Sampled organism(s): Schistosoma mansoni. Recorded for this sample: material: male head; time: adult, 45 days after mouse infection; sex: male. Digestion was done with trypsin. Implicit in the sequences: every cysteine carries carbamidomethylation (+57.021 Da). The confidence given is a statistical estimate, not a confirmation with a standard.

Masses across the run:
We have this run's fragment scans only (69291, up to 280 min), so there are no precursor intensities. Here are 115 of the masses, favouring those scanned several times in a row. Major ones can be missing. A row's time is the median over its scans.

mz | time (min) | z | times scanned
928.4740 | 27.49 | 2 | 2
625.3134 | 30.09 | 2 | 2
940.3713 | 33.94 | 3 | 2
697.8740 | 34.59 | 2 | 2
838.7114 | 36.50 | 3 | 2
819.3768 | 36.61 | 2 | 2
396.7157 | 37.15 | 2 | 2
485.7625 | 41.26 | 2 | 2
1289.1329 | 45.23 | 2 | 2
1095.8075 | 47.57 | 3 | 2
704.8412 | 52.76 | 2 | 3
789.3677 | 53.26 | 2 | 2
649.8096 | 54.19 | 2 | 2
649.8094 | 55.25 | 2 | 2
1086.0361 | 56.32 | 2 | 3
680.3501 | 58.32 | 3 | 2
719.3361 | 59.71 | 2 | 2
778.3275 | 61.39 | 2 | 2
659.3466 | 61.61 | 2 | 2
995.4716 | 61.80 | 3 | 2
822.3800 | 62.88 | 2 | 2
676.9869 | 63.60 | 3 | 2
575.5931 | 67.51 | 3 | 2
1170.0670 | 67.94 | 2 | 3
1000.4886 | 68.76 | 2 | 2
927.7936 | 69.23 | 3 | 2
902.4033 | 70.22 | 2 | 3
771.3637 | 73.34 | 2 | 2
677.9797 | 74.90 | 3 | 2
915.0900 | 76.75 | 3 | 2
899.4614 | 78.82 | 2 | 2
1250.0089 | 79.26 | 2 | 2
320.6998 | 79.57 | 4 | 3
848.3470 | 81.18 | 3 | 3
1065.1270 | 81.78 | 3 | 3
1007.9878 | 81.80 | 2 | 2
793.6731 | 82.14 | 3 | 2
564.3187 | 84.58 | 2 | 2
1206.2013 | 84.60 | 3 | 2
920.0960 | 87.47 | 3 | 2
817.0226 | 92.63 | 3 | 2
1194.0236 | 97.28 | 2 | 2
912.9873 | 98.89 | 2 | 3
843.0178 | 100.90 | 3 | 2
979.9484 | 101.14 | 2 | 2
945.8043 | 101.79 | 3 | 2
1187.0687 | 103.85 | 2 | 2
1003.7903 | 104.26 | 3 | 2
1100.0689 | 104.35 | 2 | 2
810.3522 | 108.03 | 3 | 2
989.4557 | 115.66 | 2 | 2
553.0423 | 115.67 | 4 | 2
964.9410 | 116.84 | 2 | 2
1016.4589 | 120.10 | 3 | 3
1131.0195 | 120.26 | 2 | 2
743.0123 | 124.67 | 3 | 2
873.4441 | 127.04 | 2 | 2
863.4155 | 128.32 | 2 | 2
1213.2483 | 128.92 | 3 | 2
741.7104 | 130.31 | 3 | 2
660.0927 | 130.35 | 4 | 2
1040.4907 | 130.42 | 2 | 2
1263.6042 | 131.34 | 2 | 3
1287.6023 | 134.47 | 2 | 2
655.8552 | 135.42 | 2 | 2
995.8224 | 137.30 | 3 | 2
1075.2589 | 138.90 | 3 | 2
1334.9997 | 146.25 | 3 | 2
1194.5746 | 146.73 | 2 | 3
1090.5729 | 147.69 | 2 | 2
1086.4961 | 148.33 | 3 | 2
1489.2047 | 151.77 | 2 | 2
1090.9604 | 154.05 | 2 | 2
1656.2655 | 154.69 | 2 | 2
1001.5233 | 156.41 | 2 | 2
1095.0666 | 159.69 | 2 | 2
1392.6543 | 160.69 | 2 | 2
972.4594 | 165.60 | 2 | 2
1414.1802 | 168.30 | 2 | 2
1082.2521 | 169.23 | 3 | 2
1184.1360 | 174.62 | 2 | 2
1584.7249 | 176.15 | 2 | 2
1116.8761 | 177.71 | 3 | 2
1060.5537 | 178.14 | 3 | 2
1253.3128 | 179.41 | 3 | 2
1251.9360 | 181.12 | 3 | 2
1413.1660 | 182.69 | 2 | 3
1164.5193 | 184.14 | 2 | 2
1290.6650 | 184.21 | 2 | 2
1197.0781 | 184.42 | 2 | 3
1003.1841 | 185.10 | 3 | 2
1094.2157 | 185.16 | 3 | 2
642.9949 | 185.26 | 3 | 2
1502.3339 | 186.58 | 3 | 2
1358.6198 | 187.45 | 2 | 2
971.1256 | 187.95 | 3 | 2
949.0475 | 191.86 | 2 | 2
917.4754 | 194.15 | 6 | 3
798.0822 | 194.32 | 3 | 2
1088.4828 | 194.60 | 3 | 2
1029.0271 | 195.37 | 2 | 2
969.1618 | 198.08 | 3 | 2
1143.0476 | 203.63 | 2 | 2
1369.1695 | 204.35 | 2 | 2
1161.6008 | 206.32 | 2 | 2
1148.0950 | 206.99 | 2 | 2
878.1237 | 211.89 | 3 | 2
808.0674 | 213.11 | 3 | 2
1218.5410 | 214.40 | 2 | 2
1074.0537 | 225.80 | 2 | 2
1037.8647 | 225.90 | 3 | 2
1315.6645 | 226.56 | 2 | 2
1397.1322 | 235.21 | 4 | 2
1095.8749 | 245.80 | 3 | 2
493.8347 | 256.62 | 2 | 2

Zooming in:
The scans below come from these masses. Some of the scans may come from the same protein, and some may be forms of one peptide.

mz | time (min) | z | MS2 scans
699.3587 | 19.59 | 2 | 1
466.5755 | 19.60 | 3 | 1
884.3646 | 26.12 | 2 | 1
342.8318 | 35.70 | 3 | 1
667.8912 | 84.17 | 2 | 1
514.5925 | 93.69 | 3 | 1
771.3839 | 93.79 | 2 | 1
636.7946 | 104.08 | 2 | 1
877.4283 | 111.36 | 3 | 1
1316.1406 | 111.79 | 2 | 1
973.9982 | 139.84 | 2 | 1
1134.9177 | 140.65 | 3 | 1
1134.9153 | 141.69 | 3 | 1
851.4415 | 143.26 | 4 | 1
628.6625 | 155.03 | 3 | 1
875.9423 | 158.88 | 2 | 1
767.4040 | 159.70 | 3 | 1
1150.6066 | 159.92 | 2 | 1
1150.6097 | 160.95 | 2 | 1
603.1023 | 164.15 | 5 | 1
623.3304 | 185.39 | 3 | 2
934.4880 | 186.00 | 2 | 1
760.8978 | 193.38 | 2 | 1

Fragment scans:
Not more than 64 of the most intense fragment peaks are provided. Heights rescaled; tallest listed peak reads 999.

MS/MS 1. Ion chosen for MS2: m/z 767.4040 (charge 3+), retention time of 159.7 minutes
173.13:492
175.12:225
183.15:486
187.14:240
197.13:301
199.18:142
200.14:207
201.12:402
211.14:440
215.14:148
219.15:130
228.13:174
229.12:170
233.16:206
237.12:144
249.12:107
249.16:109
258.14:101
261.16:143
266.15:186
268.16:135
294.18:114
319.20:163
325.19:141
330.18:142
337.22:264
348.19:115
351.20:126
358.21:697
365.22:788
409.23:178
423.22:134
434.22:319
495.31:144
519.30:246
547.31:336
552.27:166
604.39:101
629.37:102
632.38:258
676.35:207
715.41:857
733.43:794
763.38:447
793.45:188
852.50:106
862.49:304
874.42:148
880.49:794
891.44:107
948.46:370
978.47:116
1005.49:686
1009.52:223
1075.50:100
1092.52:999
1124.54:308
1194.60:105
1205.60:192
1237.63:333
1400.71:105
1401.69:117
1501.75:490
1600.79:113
Candidate sequences:
* LTQPIFVTYLDTDKIEFEK, almost certain, 99%
Protein: ANK_REP_REGION domain-containing protein (A0A3Q0KJ74)
What each peak is:
a2 187.14
b2-H2O 197.13
b2 215.14
y2-H2O 258.14
b3-H2O 325.19
y3 423.22
y4 552.27
y6 793.45
y7-NH3 891.44
y8 1009.52
y9 1124.54
y10 1237.63
y11 1400.71
y12 1501.75
y13 1600.79

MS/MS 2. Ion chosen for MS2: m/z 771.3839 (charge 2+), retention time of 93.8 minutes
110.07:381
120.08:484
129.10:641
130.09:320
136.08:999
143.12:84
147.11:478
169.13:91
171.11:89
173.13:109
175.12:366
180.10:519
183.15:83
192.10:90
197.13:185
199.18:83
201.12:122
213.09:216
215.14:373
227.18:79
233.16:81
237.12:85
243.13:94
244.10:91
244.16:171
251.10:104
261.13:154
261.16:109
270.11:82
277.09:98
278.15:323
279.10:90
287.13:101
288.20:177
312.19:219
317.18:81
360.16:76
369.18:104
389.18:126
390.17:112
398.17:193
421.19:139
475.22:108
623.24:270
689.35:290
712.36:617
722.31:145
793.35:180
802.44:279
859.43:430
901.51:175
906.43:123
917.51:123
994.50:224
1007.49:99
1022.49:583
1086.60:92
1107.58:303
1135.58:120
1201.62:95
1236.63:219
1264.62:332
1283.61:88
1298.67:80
Candidate sequences:
* LRETPDFYIEMK, highly likely, 90%
* LERTPDFYIEMK, less likely, 5%
The peaks leave doubt about the order of one residue pair.
Protein: ANK_REP_REGION domain-containing protein (A0A3Q0KJ74)
What each peak is (first sequence):
imm. F 120.08
y1-H2O 129.10
y1-NH3 130.09
imm. Y 136.08
y1 147.11
y2-NH3 261.13
y2 278.15
int(PDF) 360.16
y3-H2O 389.18
y3-NH3 390.17
b6 712.36
b7 859.43
a8 994.50
b8 1022.49
a9 1107.58
b9 1135.58
a10 1236.63
b10 1264.62
Likely interfering peptide: LM(+15.99)EFTLAVSDCNK, charge 2, m/z 772.36; its peaks: y2 261.16, y3 421.19, y5 623.24, y6 722.31, y7 793.35, y8 906.43, y9 1007.49

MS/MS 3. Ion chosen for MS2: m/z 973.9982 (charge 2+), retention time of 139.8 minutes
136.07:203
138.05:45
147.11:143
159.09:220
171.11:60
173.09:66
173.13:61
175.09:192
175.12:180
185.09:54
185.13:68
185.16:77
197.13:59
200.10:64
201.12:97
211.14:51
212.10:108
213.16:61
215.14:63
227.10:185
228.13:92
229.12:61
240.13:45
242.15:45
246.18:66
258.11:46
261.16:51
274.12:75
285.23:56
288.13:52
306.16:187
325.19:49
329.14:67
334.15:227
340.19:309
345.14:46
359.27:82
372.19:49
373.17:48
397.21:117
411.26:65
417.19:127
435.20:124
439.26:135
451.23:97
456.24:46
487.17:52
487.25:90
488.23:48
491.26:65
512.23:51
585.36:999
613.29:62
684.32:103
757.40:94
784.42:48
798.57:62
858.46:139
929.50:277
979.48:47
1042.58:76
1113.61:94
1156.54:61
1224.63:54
Candidate sequences:
* FWTAAQEAIATGDPELVK, almost certain, 99%
Protein: ANK_REP_REGION domain-containing protein (A0A3Q0KJ74)
What each peak is:
y1 147.11
imm. W 159.09
int(TA) 173.09
int(AI) 185.13
int(LV-CO) 185.16
int(AQ) 200.10
int(LV) 213.16
int(PE) 227.10
y2 246.18
int(QE) 258.11
int(WT) 288.13
a2 306.16
int(AQE) 329.14
b2 334.15
int(PEL) 340.19
int(ATGD) 345.14
y3 359.27
int(TAAQ) 372.19
b3-H2O 417.19
b3 435.20
int(PELV) 439.26
y9-H2O 2+ 456.24
b4-H2O 488.23
y5 585.36
y7 757.40
y8 858.46
y9 929.50
y10 1042.58
y11 1113.61

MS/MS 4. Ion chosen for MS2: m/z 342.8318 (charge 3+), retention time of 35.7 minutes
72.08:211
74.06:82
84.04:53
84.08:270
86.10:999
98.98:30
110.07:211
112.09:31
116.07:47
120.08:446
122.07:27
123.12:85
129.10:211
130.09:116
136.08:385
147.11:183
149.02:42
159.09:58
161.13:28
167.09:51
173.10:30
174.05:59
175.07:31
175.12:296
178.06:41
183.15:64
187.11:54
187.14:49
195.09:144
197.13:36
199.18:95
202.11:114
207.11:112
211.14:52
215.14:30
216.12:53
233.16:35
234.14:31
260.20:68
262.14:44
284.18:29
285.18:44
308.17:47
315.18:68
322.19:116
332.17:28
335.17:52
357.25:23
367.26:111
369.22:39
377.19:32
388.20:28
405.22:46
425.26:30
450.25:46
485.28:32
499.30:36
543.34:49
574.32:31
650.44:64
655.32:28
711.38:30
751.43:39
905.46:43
Candidate sequences:
* GHLSYM(+15.99)FR, almost certain, 98%
Protein: ANK_REP_REGION domain-containing protein (A0A3Q0KJ74)
What each peak is:
imm. L/I 86.10
imm. H 110.07
imm. R-NH3 112.09
imm. F 120.08
imm. Y 136.08
a2 167.09
y1 175.12
b2 195.09
b3 308.17
y2 322.19
b4-H2O 377.19
y3-CH4SO 405.22
y5-CH4SO 655.32
y7-CH4SO 905.46

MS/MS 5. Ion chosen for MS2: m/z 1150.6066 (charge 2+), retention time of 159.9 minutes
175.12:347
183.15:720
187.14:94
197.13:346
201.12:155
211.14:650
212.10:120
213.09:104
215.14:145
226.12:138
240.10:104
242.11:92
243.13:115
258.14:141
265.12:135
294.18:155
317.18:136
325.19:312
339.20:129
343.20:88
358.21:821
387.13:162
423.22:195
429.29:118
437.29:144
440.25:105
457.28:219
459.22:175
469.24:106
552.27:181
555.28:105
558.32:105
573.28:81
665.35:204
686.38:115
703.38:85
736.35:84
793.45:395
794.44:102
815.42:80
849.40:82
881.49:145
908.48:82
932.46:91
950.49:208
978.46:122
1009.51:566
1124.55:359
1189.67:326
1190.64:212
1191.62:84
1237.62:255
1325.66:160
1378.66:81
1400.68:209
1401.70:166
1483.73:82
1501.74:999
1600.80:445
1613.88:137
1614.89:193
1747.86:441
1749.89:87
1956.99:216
The same neutral mass as scan 1, at another charge and at about the same time. Shared peaks include that scan's y4, y6, y8, y9, y10, y11, y12 and y13.
Candidate sequences:
* LTQPIFVTYLDTDKIEFEK, almost certain, 99%
Protein: ANK_REP_REGION domain-containing protein (A0A3Q0KJ74)
What each peak is:
int(PI-CO) 183.15
a2 187.14
b2-H2O 197.13
int(VT) 201.12
int(PI) 211.14
b2 215.14
int(QP) 226.12
int(IE) 243.13
y2-H2O 258.14
int(TY) 265.12
b3-H2O 325.19
int(QPI) 339.20
b3 343.20
int(PIF) 358.21
y3 423.22
b4 440.25
int(PIFV) 457.28
y4 552.27
y5 665.35
y6 793.45
y7 908.48
y8 1009.51
y9 1124.55
y10 1237.62
y11 1400.68
y12-H2O 1483.73
y12 1501.74
y13 1600.80
y14 1747.86

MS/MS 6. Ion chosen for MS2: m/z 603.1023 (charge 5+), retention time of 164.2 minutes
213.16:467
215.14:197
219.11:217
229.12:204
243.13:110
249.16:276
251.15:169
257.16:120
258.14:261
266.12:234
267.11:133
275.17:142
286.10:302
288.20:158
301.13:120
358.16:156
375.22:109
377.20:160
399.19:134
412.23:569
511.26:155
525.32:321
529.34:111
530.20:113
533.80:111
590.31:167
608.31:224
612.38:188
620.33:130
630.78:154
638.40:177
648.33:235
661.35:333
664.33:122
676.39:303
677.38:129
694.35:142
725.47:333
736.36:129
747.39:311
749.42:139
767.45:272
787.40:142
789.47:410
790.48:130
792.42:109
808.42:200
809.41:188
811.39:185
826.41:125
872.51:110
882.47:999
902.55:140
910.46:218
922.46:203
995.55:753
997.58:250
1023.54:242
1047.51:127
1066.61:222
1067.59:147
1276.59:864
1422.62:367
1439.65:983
Candidate sequences:
* VLYPLHYHVWNNDYMALDELLHQK, highly likely, 90%
Protein: ANK_REP_REGION domain-containing protein (A0A3Q0KJ74)
What each peak is:
b2 213.16
y2-H2O 257.16
y2-NH3 258.14
y2 275.17
int(LDE) 358.16
y6-H2O 2+ 375.22
y3 412.23
int(YPLH) 511.26
y4 525.32
int(WNND) 530.20
y9 2+ 533.80
y10-H2O 2+ 590.31
y5 638.40
int(PLHYH) 648.33
int(PLHYHV) 747.39
y6-H2O 749.42
y6 767.45
b13 2+ 826.41
y7 882.47
y8 995.55
b8 1023.54

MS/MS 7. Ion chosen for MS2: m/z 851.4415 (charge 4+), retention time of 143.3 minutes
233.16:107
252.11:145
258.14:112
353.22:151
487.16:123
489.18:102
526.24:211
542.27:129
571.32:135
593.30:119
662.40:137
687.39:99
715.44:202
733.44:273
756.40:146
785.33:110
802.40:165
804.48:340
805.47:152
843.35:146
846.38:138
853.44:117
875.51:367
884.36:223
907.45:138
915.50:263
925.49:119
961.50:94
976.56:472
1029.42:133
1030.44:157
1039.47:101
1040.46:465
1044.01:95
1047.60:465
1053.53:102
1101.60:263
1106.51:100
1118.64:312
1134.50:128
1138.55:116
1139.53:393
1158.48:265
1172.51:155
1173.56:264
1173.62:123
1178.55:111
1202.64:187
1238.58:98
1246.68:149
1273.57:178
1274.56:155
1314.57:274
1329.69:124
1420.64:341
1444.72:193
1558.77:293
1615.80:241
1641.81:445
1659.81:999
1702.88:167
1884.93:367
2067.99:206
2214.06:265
Candidate sequences:
* HNVNLLNRPDGVDNTPGAGSGAGAAATAAAQLFVR, highly likely, 90%
Protein: ANK_REP_REGION domain-containing protein (A0A3Q0KJ74)
What each peak is:
b2 252.11
y5 662.40
y6 733.44
y7 804.48
y8 875.51
b17 2+ 907.45
y9 976.56
y10 1047.60
y11-NH3 1101.60
y11 1118.64
b10 1173.62
b25 2+ 1178.55
y13 1246.68
b12 1329.69
b13 1444.72
b14 1558.77
b15-H2O 1641.81
b15 1659.81
b18 1884.93
b21-H2O 2067.99
b23 2214.06

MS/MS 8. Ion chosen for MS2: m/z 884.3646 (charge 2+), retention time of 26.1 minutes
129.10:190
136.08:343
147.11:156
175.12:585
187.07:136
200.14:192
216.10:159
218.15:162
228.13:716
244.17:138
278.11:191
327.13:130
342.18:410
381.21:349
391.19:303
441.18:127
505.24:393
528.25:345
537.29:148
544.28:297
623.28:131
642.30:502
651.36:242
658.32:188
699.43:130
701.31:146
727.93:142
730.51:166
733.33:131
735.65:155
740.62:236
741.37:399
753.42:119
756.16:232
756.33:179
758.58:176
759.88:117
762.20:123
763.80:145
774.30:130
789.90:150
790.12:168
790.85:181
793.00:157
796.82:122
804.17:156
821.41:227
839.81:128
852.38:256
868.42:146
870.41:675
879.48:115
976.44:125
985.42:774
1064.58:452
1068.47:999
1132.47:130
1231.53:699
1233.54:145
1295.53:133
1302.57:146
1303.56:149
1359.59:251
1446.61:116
Candidate sequences:
* AGESGAYM(+15.99)DEVNHTDR, almost certain, 99%
Protein: ANK_REP_REGION domain-containing protein (A0A3Q0KJ74)
What each peak is:
imm. Y 136.08
y1 175.12
int(SGA) 216.10
b4-H2O 327.13
y3 391.19
y4 528.25
y5 642.30
y6 741.37
y7 870.41
y8 985.42
y9-CH4SO 1068.47
y9 1132.47
y10-CH4SO 1231.53
y10 1295.53
y11-CH4SO 1302.57
y12-CH4SO 1359.59

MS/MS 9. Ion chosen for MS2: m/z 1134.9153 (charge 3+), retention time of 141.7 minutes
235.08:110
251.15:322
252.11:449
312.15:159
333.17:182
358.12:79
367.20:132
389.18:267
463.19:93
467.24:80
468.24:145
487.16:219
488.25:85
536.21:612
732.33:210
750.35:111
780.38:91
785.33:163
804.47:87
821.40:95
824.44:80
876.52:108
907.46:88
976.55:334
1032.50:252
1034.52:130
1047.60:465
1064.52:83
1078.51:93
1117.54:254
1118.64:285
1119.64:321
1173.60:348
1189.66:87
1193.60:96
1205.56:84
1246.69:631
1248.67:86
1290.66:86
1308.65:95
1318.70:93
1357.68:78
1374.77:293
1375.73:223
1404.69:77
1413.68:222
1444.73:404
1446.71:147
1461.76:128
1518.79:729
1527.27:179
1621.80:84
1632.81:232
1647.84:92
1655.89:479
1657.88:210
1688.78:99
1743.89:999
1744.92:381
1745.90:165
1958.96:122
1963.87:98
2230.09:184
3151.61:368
The same neutral mass as scan 7, at another charge, but 2 min earlier. The peaks in common include scan 7's b10, b13, b17 2+, y7, y9, y10, y11 and y13.
Candidate sequences:
* HNVNLLNRPDGVDNTPGAGSGAGAAATAAAQLFVR, highly likely, 90%
Protein: ANK_REP_REGION domain-containing protein (A0A3Q0KJ74)
What each peak is:
b2-NH3 235.08
b2 252.11
b3-H2O 333.17
y7 804.47
b15-H2O 2+ 821.40
b17 2+ 907.46
y9 976.55
b21-H2O 2+ 1034.52
y10 1047.60
y11 1118.64
b10 1173.60
y12 1189.66
b26-NH3 2+ 1205.56
y13 1246.69
y28-H2O 2+ 1290.66
y15 1374.77
y30-NH3 2+ 1404.69
b13 1444.73
y16 1461.76
y17 1518.79
y20 1743.89
y25 2230.09
y33 3151.61

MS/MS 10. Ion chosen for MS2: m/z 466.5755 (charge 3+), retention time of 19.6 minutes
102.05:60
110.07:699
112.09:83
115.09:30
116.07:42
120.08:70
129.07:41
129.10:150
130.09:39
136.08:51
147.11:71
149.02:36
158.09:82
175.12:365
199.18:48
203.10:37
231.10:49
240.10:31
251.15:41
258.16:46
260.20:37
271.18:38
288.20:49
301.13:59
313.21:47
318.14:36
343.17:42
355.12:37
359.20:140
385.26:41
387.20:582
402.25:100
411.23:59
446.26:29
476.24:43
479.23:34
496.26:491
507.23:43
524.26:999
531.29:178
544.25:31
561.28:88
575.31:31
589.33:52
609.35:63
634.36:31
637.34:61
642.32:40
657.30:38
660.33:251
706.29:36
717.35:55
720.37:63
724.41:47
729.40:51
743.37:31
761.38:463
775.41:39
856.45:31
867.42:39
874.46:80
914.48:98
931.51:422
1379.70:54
Candidate sequences:
* RTEHLTEENLR, almost certain, 99%
Protein: ANK_REP_REGION domain-containing protein (A0A3Q0KJ74)
What each peak is:
imm. E 102.05
imm. H 110.07
imm. R-NH3 112.09
y1-NH3 158.09
y1 175.12
int(TE-CO) 203.10
int(TE) 231.10
int(HL) 251.15
b2 258.16
y2-NH3 271.18
y2 288.20
a3 359.20
b3 387.20
y3 402.25
a4 496.26
b4-NH3 507.23
b4 524.26
y4 531.29
a5 609.35
b5 637.34
y5-H2O 642.32
y5 660.33
b6-H2O 720.37
y6-H2O 743.37
y6 761.38
y7-H2O 856.45
b7 867.42
y7 874.46

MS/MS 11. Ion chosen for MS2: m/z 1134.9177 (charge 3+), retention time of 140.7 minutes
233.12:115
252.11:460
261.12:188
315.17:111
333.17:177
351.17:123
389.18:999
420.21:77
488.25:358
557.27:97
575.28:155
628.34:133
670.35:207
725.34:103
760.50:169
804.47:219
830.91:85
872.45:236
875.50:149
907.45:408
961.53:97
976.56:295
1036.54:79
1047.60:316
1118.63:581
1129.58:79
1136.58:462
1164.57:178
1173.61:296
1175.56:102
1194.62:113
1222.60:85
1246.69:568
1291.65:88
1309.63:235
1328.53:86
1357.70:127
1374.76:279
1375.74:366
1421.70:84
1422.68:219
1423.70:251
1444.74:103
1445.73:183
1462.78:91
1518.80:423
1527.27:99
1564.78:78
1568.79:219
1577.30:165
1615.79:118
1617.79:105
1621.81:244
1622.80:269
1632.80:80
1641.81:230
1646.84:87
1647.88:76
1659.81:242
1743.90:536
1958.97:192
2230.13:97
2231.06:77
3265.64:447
The same neutral mass as scan 7, in a different charge state, but 3 min earlier. The peaks in common include scan 7's b15, b17 2+, y7, y8, y9, y10, y11 and y13.
Candidate sequences:
* HNVNLLNRPDGVDNTPGAGSGAGAAATAAAQLFVR, almost certain, 99%
Protein: ANK_REP_REGION domain-containing protein (A0A3Q0KJ74)
What each peak is:
b2 252.11
int(AAAT) 315.17
b3-H2O 333.17
b3 351.17
y7 804.47
y20 2+ 872.45
y8 875.50
b17 2+ 907.45
b8 961.53
y9 976.56
y10 1047.60
y11 1118.63
y26-NH3 2+ 1164.57
b10 1173.61
y13 1246.69
b28-NH3 2+ 1291.65
y15-NH3 1357.70
y15 1374.76
b13 1444.74
y17 1518.80
b15-H2O 1641.81
y19 1646.84
b15 1659.81
y20 1743.90
y22 1958.97
y25 2230.13
y34 3265.64

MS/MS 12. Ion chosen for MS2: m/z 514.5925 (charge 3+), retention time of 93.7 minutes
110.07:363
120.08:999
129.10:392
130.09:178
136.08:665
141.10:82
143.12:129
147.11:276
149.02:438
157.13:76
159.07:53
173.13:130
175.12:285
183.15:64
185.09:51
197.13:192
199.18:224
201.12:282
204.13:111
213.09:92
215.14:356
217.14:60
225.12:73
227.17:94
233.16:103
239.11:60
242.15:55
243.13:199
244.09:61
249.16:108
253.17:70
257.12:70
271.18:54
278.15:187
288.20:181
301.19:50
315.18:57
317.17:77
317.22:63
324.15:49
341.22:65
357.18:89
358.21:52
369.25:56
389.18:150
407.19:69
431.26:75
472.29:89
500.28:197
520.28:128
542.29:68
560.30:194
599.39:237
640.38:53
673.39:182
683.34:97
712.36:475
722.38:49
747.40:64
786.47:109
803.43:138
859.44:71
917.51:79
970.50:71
The same neutral mass as scan 2, in a different charge state and at about the same time. Shared peaks include scan 2's b6, y1 and y2.
Candidate sequences:
* LRETPDFYIEMK, almost certain, 99%
Protein: ANK_REP_REGION domain-containing protein (A0A3Q0KJ74)
What each peak is:
imm. F 120.08
y1-H2O 129.10
y1-NH3 130.09
imm. Y 136.08
y1 147.11
b2-NH3 253.17
y2 278.15
y3-H2O 389.18
y3 407.19
a4 472.29
b4 500.28
y4 520.28
y5 683.34
b6 712.36

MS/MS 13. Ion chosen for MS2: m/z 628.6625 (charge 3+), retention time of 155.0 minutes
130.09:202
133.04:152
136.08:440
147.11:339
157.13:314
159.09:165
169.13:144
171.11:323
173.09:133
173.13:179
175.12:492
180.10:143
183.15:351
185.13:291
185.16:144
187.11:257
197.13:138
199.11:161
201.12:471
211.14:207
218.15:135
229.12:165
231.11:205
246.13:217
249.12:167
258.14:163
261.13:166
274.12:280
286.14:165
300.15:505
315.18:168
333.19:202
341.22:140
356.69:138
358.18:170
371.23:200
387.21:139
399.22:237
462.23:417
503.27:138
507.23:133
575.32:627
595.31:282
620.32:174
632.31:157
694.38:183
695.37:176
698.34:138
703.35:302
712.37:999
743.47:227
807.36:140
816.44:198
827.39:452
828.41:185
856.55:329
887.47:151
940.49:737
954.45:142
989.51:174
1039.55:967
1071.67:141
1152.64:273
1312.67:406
Candidate sequences:
* TPLM(+15.99)LCIVLDHLESAR, almost certain, 99%
Protein: ANK_REP_REGION domain-containing protein (A0A3Q0KJ74)
What each peak is:
imm. C(cam) 133.04
a2 171.11
y1 175.12
b2 199.11
y3-H2O 315.18
y3 333.19
y6 2+ 356.69
int(PLM(+15.99)) 358.18
int(LCI) 387.21
y4 462.23
y5 575.32
y6 712.37
y7 827.39
y8 940.49
y9 1039.55
y10 1152.64
y11 1312.67

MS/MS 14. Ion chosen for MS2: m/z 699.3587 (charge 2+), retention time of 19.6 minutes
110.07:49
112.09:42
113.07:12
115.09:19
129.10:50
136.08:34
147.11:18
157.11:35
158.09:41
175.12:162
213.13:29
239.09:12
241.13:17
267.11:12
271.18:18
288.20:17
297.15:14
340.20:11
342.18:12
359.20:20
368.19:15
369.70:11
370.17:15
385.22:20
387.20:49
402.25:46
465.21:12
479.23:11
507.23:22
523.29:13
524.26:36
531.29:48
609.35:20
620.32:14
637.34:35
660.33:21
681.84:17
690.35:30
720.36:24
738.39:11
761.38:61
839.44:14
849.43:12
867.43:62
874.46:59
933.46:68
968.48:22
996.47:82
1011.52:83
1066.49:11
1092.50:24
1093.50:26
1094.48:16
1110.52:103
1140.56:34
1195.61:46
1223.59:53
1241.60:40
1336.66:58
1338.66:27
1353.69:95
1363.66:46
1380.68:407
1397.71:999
The same neutral mass as scan 10, in a different charge state and at about the same time. The peaks in common include that scan's b7, y1, y2, y3, y4, y5, y6 and y7.
Candidate sequences:
* RTEHLTEENLR, almost certain, 99%
Protein: ANK_REP_REGION domain-containing protein (A0A3Q0KJ74)
What each peak is:
imm. H 110.07
imm. R-NH3 112.09
y1-H2O 157.11
y1-NH3 158.09
y1 175.12
b2-NH3 241.13
y2-NH3 271.18
y2 288.20
a3 359.20
b6 2+ 369.70
y3-NH3 385.22
b3 387.20
y3 402.25
b4-NH3 507.23
b4 524.26
y4 531.29
a5 609.35
b5-NH3 620.32
b5 637.34
y5 660.33
p-H2O 2+ 690.35
b6 738.39
y6 761.38
a7 839.44
b7 867.43
y7 874.46
a8 968.48
b8 996.47
y8 1011.52
b9-H2O 1092.50
b9-H2O isotope 1093.50
b9 1110.52
y9 1140.56
a10 1195.61
b10 1223.59
y10 1241.60
p 1397.71

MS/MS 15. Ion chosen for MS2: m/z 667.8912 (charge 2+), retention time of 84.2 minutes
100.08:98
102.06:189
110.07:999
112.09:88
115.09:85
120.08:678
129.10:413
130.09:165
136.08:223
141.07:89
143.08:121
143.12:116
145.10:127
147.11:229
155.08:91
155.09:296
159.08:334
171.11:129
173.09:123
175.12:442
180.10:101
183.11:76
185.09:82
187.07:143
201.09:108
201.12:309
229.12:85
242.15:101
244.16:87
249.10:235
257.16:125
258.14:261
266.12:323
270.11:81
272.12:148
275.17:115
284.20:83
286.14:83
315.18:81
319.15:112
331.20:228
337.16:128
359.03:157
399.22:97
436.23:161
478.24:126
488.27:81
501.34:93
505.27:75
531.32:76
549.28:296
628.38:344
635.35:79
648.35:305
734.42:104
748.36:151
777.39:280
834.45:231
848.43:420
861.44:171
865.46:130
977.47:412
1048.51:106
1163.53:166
Candidate sequences:
* HQAVIVADLLQK, almost certain, 99%
Protein: ANK_REP_REGION domain-containing protein (A0A3Q0KJ74)
What each peak is:
imm. H 110.07
y1-H2O 129.10
y1-NH3 130.09
y1 147.11
b2-NH3 249.10
y2-H2O 257.16
y2-NH3 258.14
b2 266.12
y2 275.17
int(AVI) 284.20
int(VAD) 286.14
b3-H2O 319.15
b3 337.16
int(IVAD) 399.22
b4 436.23
y4 501.34
b8 834.45

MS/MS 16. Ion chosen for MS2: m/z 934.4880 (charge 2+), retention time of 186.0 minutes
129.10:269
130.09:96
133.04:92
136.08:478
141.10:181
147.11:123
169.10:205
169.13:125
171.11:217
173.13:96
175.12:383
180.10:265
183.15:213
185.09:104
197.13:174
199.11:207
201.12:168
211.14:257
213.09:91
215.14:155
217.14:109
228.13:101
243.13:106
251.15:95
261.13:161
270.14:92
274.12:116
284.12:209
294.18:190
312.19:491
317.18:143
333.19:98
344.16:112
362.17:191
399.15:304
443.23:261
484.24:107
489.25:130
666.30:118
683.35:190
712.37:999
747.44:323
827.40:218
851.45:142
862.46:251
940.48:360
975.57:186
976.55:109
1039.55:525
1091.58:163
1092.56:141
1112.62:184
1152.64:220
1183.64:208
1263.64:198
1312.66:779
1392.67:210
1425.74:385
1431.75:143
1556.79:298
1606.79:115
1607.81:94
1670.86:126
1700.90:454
Relative to scan 13, this peptide measures about 16.00 Da lighter. Recurring here: that scan's y1, y3, y6, y7, y8, y9, y10 and y11.
Candidate sequences:
* TPLMLCIVLDHLESAR, almost certain, 99%
Protein: ANK_REP_REGION domain-containing protein (A0A3Q0KJ74)
What each peak is:
imm. C(cam) 133.04
a2 171.11
y1 175.12
int(PL-CO) 183.15
b2 199.11
int(PL) 211.14
int(LE-CO) 215.14
int(LE) 243.13
int(HL) 251.15
int(LC) 274.12
b3-H2O 294.18
b3 312.19
y3 333.19
b4 443.23
y6 712.37
y7 827.40
y8 940.48
y9 1039.55
y10 1152.64
y11 1312.66
y12 1425.74
y13 1556.79

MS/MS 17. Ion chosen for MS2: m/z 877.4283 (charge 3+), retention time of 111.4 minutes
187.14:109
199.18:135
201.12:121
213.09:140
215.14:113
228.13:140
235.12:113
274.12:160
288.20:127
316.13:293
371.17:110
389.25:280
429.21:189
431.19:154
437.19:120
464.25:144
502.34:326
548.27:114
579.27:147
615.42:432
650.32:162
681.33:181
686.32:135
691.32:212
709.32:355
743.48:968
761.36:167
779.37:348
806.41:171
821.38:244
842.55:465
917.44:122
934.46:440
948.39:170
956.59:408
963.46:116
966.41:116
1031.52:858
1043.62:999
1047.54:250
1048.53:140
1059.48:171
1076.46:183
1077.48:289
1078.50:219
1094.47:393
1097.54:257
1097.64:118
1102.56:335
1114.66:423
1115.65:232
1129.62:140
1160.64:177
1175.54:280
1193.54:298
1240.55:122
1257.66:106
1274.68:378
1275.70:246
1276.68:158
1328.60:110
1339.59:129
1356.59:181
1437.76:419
Candidate sequences:
* ETINNHPCQVYCASNVQIITLR, almost certain, 99%
Protein: ANK_REP_REGION domain-containing protein (A0A3Q0KJ74)
What each peak is:
int(TI-CO) 187.14
b2-H2O 213.09
int(TI) 215.14
int(IN) 228.13
int(HP) 235.12
y2 288.20
y3 389.25
int(SNVQ) 429.21
y4 502.34
y5 615.42
a6 681.33
b6-H2O 691.32
b6 709.32
y6 743.48
y7 842.55
b8-H2O 948.39
y8 956.59
b8 966.41
y9 1043.62
b9-H2O 1076.46
b9 1094.47
y10-NH3 1097.64
y10 1114.66
b10-H2O 1175.54
b10 1193.54
y11-NH3 1257.66
y11 1274.68
b11 1356.59
y12 1437.76

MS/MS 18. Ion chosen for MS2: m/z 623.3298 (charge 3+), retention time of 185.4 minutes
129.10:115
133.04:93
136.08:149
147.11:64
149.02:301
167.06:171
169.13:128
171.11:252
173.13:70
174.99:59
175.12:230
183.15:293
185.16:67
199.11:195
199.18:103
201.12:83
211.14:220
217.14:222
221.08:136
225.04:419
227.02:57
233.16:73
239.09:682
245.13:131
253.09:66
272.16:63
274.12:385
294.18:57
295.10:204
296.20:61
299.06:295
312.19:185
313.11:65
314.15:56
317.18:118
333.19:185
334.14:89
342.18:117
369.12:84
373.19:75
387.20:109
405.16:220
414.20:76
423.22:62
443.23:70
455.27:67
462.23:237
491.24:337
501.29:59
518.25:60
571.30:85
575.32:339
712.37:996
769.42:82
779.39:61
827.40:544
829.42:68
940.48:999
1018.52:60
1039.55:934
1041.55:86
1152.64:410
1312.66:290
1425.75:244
The same neutral mass as scan 16, in a different charge state. Recurring here: scan 16's y3, y6, y7, y8, y9, y10, y11 and y12.
Candidate sequences:
* TPLMLCIVLDHLESAR, almost certain, 99%
Protein: ANK_REP_REGION domain-containing protein (A0A3Q0KJ74)
What each peak is:
imm. C(cam) 133.04
a2 171.11
y1 175.12
int(PL-CO) 183.15
b2 199.11
int(PL) 211.14
int(LM-CO) 217.14
int(LM) 245.13
int(DH) 253.09
int(LC) 274.12
b3-H2O 294.18
b3 312.19
y3 333.19
int(PLM) 342.18
int(CIV) 373.19
int(LCI) 387.20
int(MLC) 405.16
y7 2+ 414.20
b4 443.23
int(PLML) 455.27
y4 462.23
int(LMLC) 518.25
y5 575.32
y6 712.37
y7 827.40
y8 940.48
y9 1039.55
y10 1152.64
y11 1312.66
y12 1425.75

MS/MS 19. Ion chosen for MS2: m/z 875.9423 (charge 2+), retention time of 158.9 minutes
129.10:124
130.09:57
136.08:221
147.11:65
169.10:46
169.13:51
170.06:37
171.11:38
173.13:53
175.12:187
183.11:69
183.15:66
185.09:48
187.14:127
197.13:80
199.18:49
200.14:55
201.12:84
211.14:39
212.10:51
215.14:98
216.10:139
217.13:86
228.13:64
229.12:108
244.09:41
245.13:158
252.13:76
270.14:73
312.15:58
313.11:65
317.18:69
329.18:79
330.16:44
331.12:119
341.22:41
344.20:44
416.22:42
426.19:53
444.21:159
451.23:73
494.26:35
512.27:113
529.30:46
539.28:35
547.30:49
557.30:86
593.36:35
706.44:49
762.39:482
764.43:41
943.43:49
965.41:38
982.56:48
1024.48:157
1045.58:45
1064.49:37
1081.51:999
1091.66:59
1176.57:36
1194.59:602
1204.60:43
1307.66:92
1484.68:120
Candidate sequences:
* IDTNLLGFN(+0.98)GSASWVR, almost certain, 98%
Protein: ANK_REP_REGION domain-containing protein (A0A3Q0KJ74)
What each peak is:
int(LG) 171.11
y1 175.12
int(NL-CO) 200.14
a2 201.12
int(TN) 216.10
int(NL) 228.13
b2 229.12
b3-H2O 312.15
int(DTN-H2O) 313.11
int(TNL) 329.18
b3 330.16
int(DTN) 331.12
int(NLL) 341.22
a4 416.22
b4-H2O 426.19
b4 444.21
a5 529.30
b5-H2O 539.28
y4 547.30
b5 557.30
y7 762.39
y9 1024.48
y10-NH3 1064.49
y10 1081.51
y11-H2O 1176.57
y11 1194.59
b12 1204.60
y12 1307.66

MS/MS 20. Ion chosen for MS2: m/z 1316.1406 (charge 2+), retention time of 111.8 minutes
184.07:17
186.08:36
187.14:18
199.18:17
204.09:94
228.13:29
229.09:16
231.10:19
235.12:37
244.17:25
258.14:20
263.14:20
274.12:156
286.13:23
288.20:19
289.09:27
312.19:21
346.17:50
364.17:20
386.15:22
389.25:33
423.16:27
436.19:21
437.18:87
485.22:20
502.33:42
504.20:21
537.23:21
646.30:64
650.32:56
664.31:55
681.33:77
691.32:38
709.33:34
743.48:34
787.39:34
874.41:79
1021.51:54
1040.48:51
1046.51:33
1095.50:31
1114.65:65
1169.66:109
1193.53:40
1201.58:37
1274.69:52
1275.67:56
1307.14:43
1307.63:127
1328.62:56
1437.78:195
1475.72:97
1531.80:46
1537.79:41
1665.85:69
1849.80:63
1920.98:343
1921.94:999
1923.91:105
Candidate sequences:
* ETINNHPCQVYCASNVQIITLR selected as M+1, highly likely, 90%
Protein: ANK_REP_REGION domain-containing protein (A0A3Q0KJ74)
What each peak is:
int(IN) 228.13
int(NN) 229.09
b2 231.10
int(HP) 235.12
int(VY) 263.14
y2 288.20
int(CQ) 289.09
int(PCQ) 386.15
y3 389.25
int(PCQV) 485.22
y4 502.33
a6 681.33
b6-H2O 691.32
b6 709.33
y6 743.48
y17-NH3 2+ 1021.51
y10 1114.65
b10 1193.53
y11 1274.69
p-NH3 2+ 1307.14
p-NH3 2+ isotope 1307.63
y12 1437.78
y16 1921.94

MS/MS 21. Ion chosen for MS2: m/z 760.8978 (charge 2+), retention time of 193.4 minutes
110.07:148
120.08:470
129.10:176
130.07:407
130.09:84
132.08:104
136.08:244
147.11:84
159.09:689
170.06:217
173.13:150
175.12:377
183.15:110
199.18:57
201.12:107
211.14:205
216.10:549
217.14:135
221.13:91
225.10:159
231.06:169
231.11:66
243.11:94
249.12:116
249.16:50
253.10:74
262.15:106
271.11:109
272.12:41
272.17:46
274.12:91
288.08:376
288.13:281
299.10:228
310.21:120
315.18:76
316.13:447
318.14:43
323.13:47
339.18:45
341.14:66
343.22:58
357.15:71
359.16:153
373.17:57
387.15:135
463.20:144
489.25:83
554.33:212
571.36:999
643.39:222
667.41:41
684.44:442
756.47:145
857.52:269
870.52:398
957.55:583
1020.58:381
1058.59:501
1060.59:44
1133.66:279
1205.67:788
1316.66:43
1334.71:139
Candidate sequences:
* WEFTSWLPLVSR, almost certain, 99%
Protein: ANK_REP_REGION domain-containing protein (A0A3Q0KJ74)
What each peak is:
imm. F 120.08
imm. W 159.09
y1 175.12
int(LP-CO) 183.15
int(LP) 211.14
int(FT-CO) 221.13
int(FT-H2O) 231.11
int(FT) 249.12
y2 262.15
int(SW) 274.12
a2 288.13
int(PLV) 310.21
b2 316.13
b3 463.20
y5-NH3 554.33
y5 571.36
y6 684.44
y7 870.52
y8 957.55
y9 1058.59
y10 1205.67
y11 1334.71

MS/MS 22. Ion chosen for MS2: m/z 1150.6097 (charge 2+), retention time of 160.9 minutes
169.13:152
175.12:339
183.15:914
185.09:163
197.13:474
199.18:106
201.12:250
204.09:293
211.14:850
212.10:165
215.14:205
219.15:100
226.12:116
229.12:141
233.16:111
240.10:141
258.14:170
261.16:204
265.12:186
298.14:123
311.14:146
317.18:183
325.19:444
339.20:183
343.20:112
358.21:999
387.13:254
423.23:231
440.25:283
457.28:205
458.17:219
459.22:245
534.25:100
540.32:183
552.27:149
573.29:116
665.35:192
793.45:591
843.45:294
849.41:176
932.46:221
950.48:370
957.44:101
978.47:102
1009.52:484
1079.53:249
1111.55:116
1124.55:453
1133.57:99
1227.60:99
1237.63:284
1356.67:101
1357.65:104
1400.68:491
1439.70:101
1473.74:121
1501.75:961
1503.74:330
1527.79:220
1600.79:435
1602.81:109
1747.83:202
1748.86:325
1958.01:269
Same precursor as scan 5. Recurring here: scan 5's y5, y6, y8, y9, y10, y11, y12 and y13.
Candidate sequences:
* LTQPIFVTYLDTDKIEFEK, almost certain, 99%
Protein: ANK_REP_REGION domain-containing protein (A0A3Q0KJ74)
What each peak is:
b2-H2O 197.13
b2 215.14
y2-H2O 258.14
b3-H2O 325.19
int(QPI) 339.20
b3 343.20
int(PIF) 358.21
y3 423.23
b4 440.25
int(PIFV) 457.28
y4-H2O 534.25
y4 552.27
y5 665.35
y6 793.45
y8 1009.52
y9 1124.55
y10 1237.63
y11 1400.68
y12 1501.75
y13 1600.79
y16 1958.01

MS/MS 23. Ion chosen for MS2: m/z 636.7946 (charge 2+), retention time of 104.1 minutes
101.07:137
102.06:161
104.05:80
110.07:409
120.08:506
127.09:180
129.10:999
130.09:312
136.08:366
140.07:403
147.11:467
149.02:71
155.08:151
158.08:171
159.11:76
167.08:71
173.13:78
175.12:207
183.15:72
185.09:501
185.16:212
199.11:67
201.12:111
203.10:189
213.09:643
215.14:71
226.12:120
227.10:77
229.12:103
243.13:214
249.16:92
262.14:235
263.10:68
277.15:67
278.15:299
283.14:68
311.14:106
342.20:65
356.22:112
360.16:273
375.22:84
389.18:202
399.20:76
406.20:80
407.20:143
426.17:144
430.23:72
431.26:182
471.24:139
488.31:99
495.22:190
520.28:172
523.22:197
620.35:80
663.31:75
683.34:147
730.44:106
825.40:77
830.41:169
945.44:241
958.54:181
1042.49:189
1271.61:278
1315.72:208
Compared with scan 12, this peptide measures about 269.18 Da lighter. Shared peaks include scan 12's y1, y2, y3, y4 and y5.
Candidate sequences:
* ETPDFYIEMK, almost certain, 99%
Protein: ANK_REP_REGION domain-containing protein (A0A3Q0KJ74)
What each peak is:
a1 102.06
imm. M 104.05
imm. F 120.08
y1-H2O 129.10
y1-NH3 130.09
imm. Y 136.08
y1 147.11
a2 203.10
b2-H2O 213.09
y2 278.15
int(PDF) 360.16
y3-H2O 389.18
int(YIE) 406.20
y3 407.20
int(DFY) 426.17
y4 520.28
int(PDFY) 523.22
y5 683.34
y6 830.41
y7 945.44
y8 1042.49
Likely interfering peptide: VSKDILELIDK, charge 2, m/z 636.87; its peaks: y2 262.14, y3 375.22, b4 430.23, y4 488.31, y6 730.44, y8 958.54

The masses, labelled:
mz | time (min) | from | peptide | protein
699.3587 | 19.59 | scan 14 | RTEHLTEENLR | ANK_REP_REGION domain-containing protein (A0A3Q0KJ74)
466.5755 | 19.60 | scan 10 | RTEHLTEENLR | ANK_REP_REGION domain-containing protein (A0A3Q0KJ74)
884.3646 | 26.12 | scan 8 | AGESGAYM(+15.99)DEVNHTDR | ANK_REP_REGION domain-containing protein (A0A3Q0KJ74)
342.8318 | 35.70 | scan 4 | GHLSYM(+15.99)FR | ANK_REP_REGION domain-containing protein (A0A3Q0KJ74)
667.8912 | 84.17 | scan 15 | HQAVIVADLLQK | ANK_REP_REGION domain-containing protein (A0A3Q0KJ74)
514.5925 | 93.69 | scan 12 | LRETPDFYIEMK | ANK_REP_REGION domain-containing protein (A0A3Q0KJ74)
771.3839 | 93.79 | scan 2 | LRETPDFYIEMK | ANK_REP_REGION domain-containing protein (A0A3Q0KJ74)
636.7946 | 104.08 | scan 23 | ETPDFYIEMK | ANK_REP_REGION domain-containing protein (A0A3Q0KJ74)
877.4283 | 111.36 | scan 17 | ETINNHPCQVYCASNVQIITLR | ANK_REP_REGION domain-containing protein (A0A3Q0KJ74)
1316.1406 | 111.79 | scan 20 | ETINNHPCQVYCASNVQIITLR selected as M+1 | ANK_REP_REGION domain-containing protein (A0A3Q0KJ74)
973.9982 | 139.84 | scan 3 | FWTAAQEAIATGDPELVK | ANK_REP_REGION domain-containing protein (A0A3Q0KJ74)
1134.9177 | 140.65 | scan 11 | HNVNLLNRPDGVDNTPGAGSGAGAAATAAAQLFVR | ANK_REP_REGION domain-containing protein (A0A3Q0KJ74)
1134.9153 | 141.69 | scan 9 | HNVNLLNRPDGVDNTPGAGSGAGAAATAAAQLFVR | ANK_REP_REGION domain-containing protein (A0A3Q0KJ74)
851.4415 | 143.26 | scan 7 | HNVNLLNRPDGVDNTPGAGSGAGAAATAAAQLFVR | ANK_REP_REGION domain-containing protein (A0A3Q0KJ74)
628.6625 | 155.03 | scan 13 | TPLM(+15.99)LCIVLDHLESAR | ANK_REP_REGION domain-containing protein (A0A3Q0KJ74)
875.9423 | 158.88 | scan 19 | IDTNLLGFN(+0.98)GSASWVR | ANK_REP_REGION domain-containing protein (A0A3Q0KJ74)
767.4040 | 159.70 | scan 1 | LTQPIFVTYLDTDKIEFEK | ANK_REP_REGION domain-containing protein (A0A3Q0KJ74)
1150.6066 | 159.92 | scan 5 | LTQPIFVTYLDTDKIEFEK | ANK_REP_REGION domain-containing protein (A0A3Q0KJ74)
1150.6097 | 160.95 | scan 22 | LTQPIFVTYLDTDKIEFEK | ANK_REP_REGION domain-containing protein (A0A3Q0KJ74)
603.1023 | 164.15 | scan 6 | VLYPLHYHVWNNDYMALDELLHQK | ANK_REP_REGION domain-containing protein (A0A3Q0KJ74)
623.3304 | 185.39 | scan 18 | TPLMLCIVLDHLESAR | ANK_REP_REGION domain-containing protein (A0A3Q0KJ74)
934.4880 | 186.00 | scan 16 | TPLMLCIVLDHLESAR | ANK_REP_REGION domain-containing protein (A0A3Q0KJ74)
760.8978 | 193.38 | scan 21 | WEFTSWLPLVSR | ANK_REP_REGION domain-containing protein (A0A3Q0KJ74)

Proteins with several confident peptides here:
- Scans 1, 2, 3, 4, 5, 6, 7, 8, 9, 10, 11, 12, 13, 14, 15, 16, 17, 18, 19, 20, 21, 22 and 23: 14 peptides of ANK_REP_REGION domain-containing protein (A0A3Q0KJ74). These scans cover residues 8-31, 44-59, 75-92, 105-140, 158-197, 202-236, 247-265 and 279-311 of its 685 residues.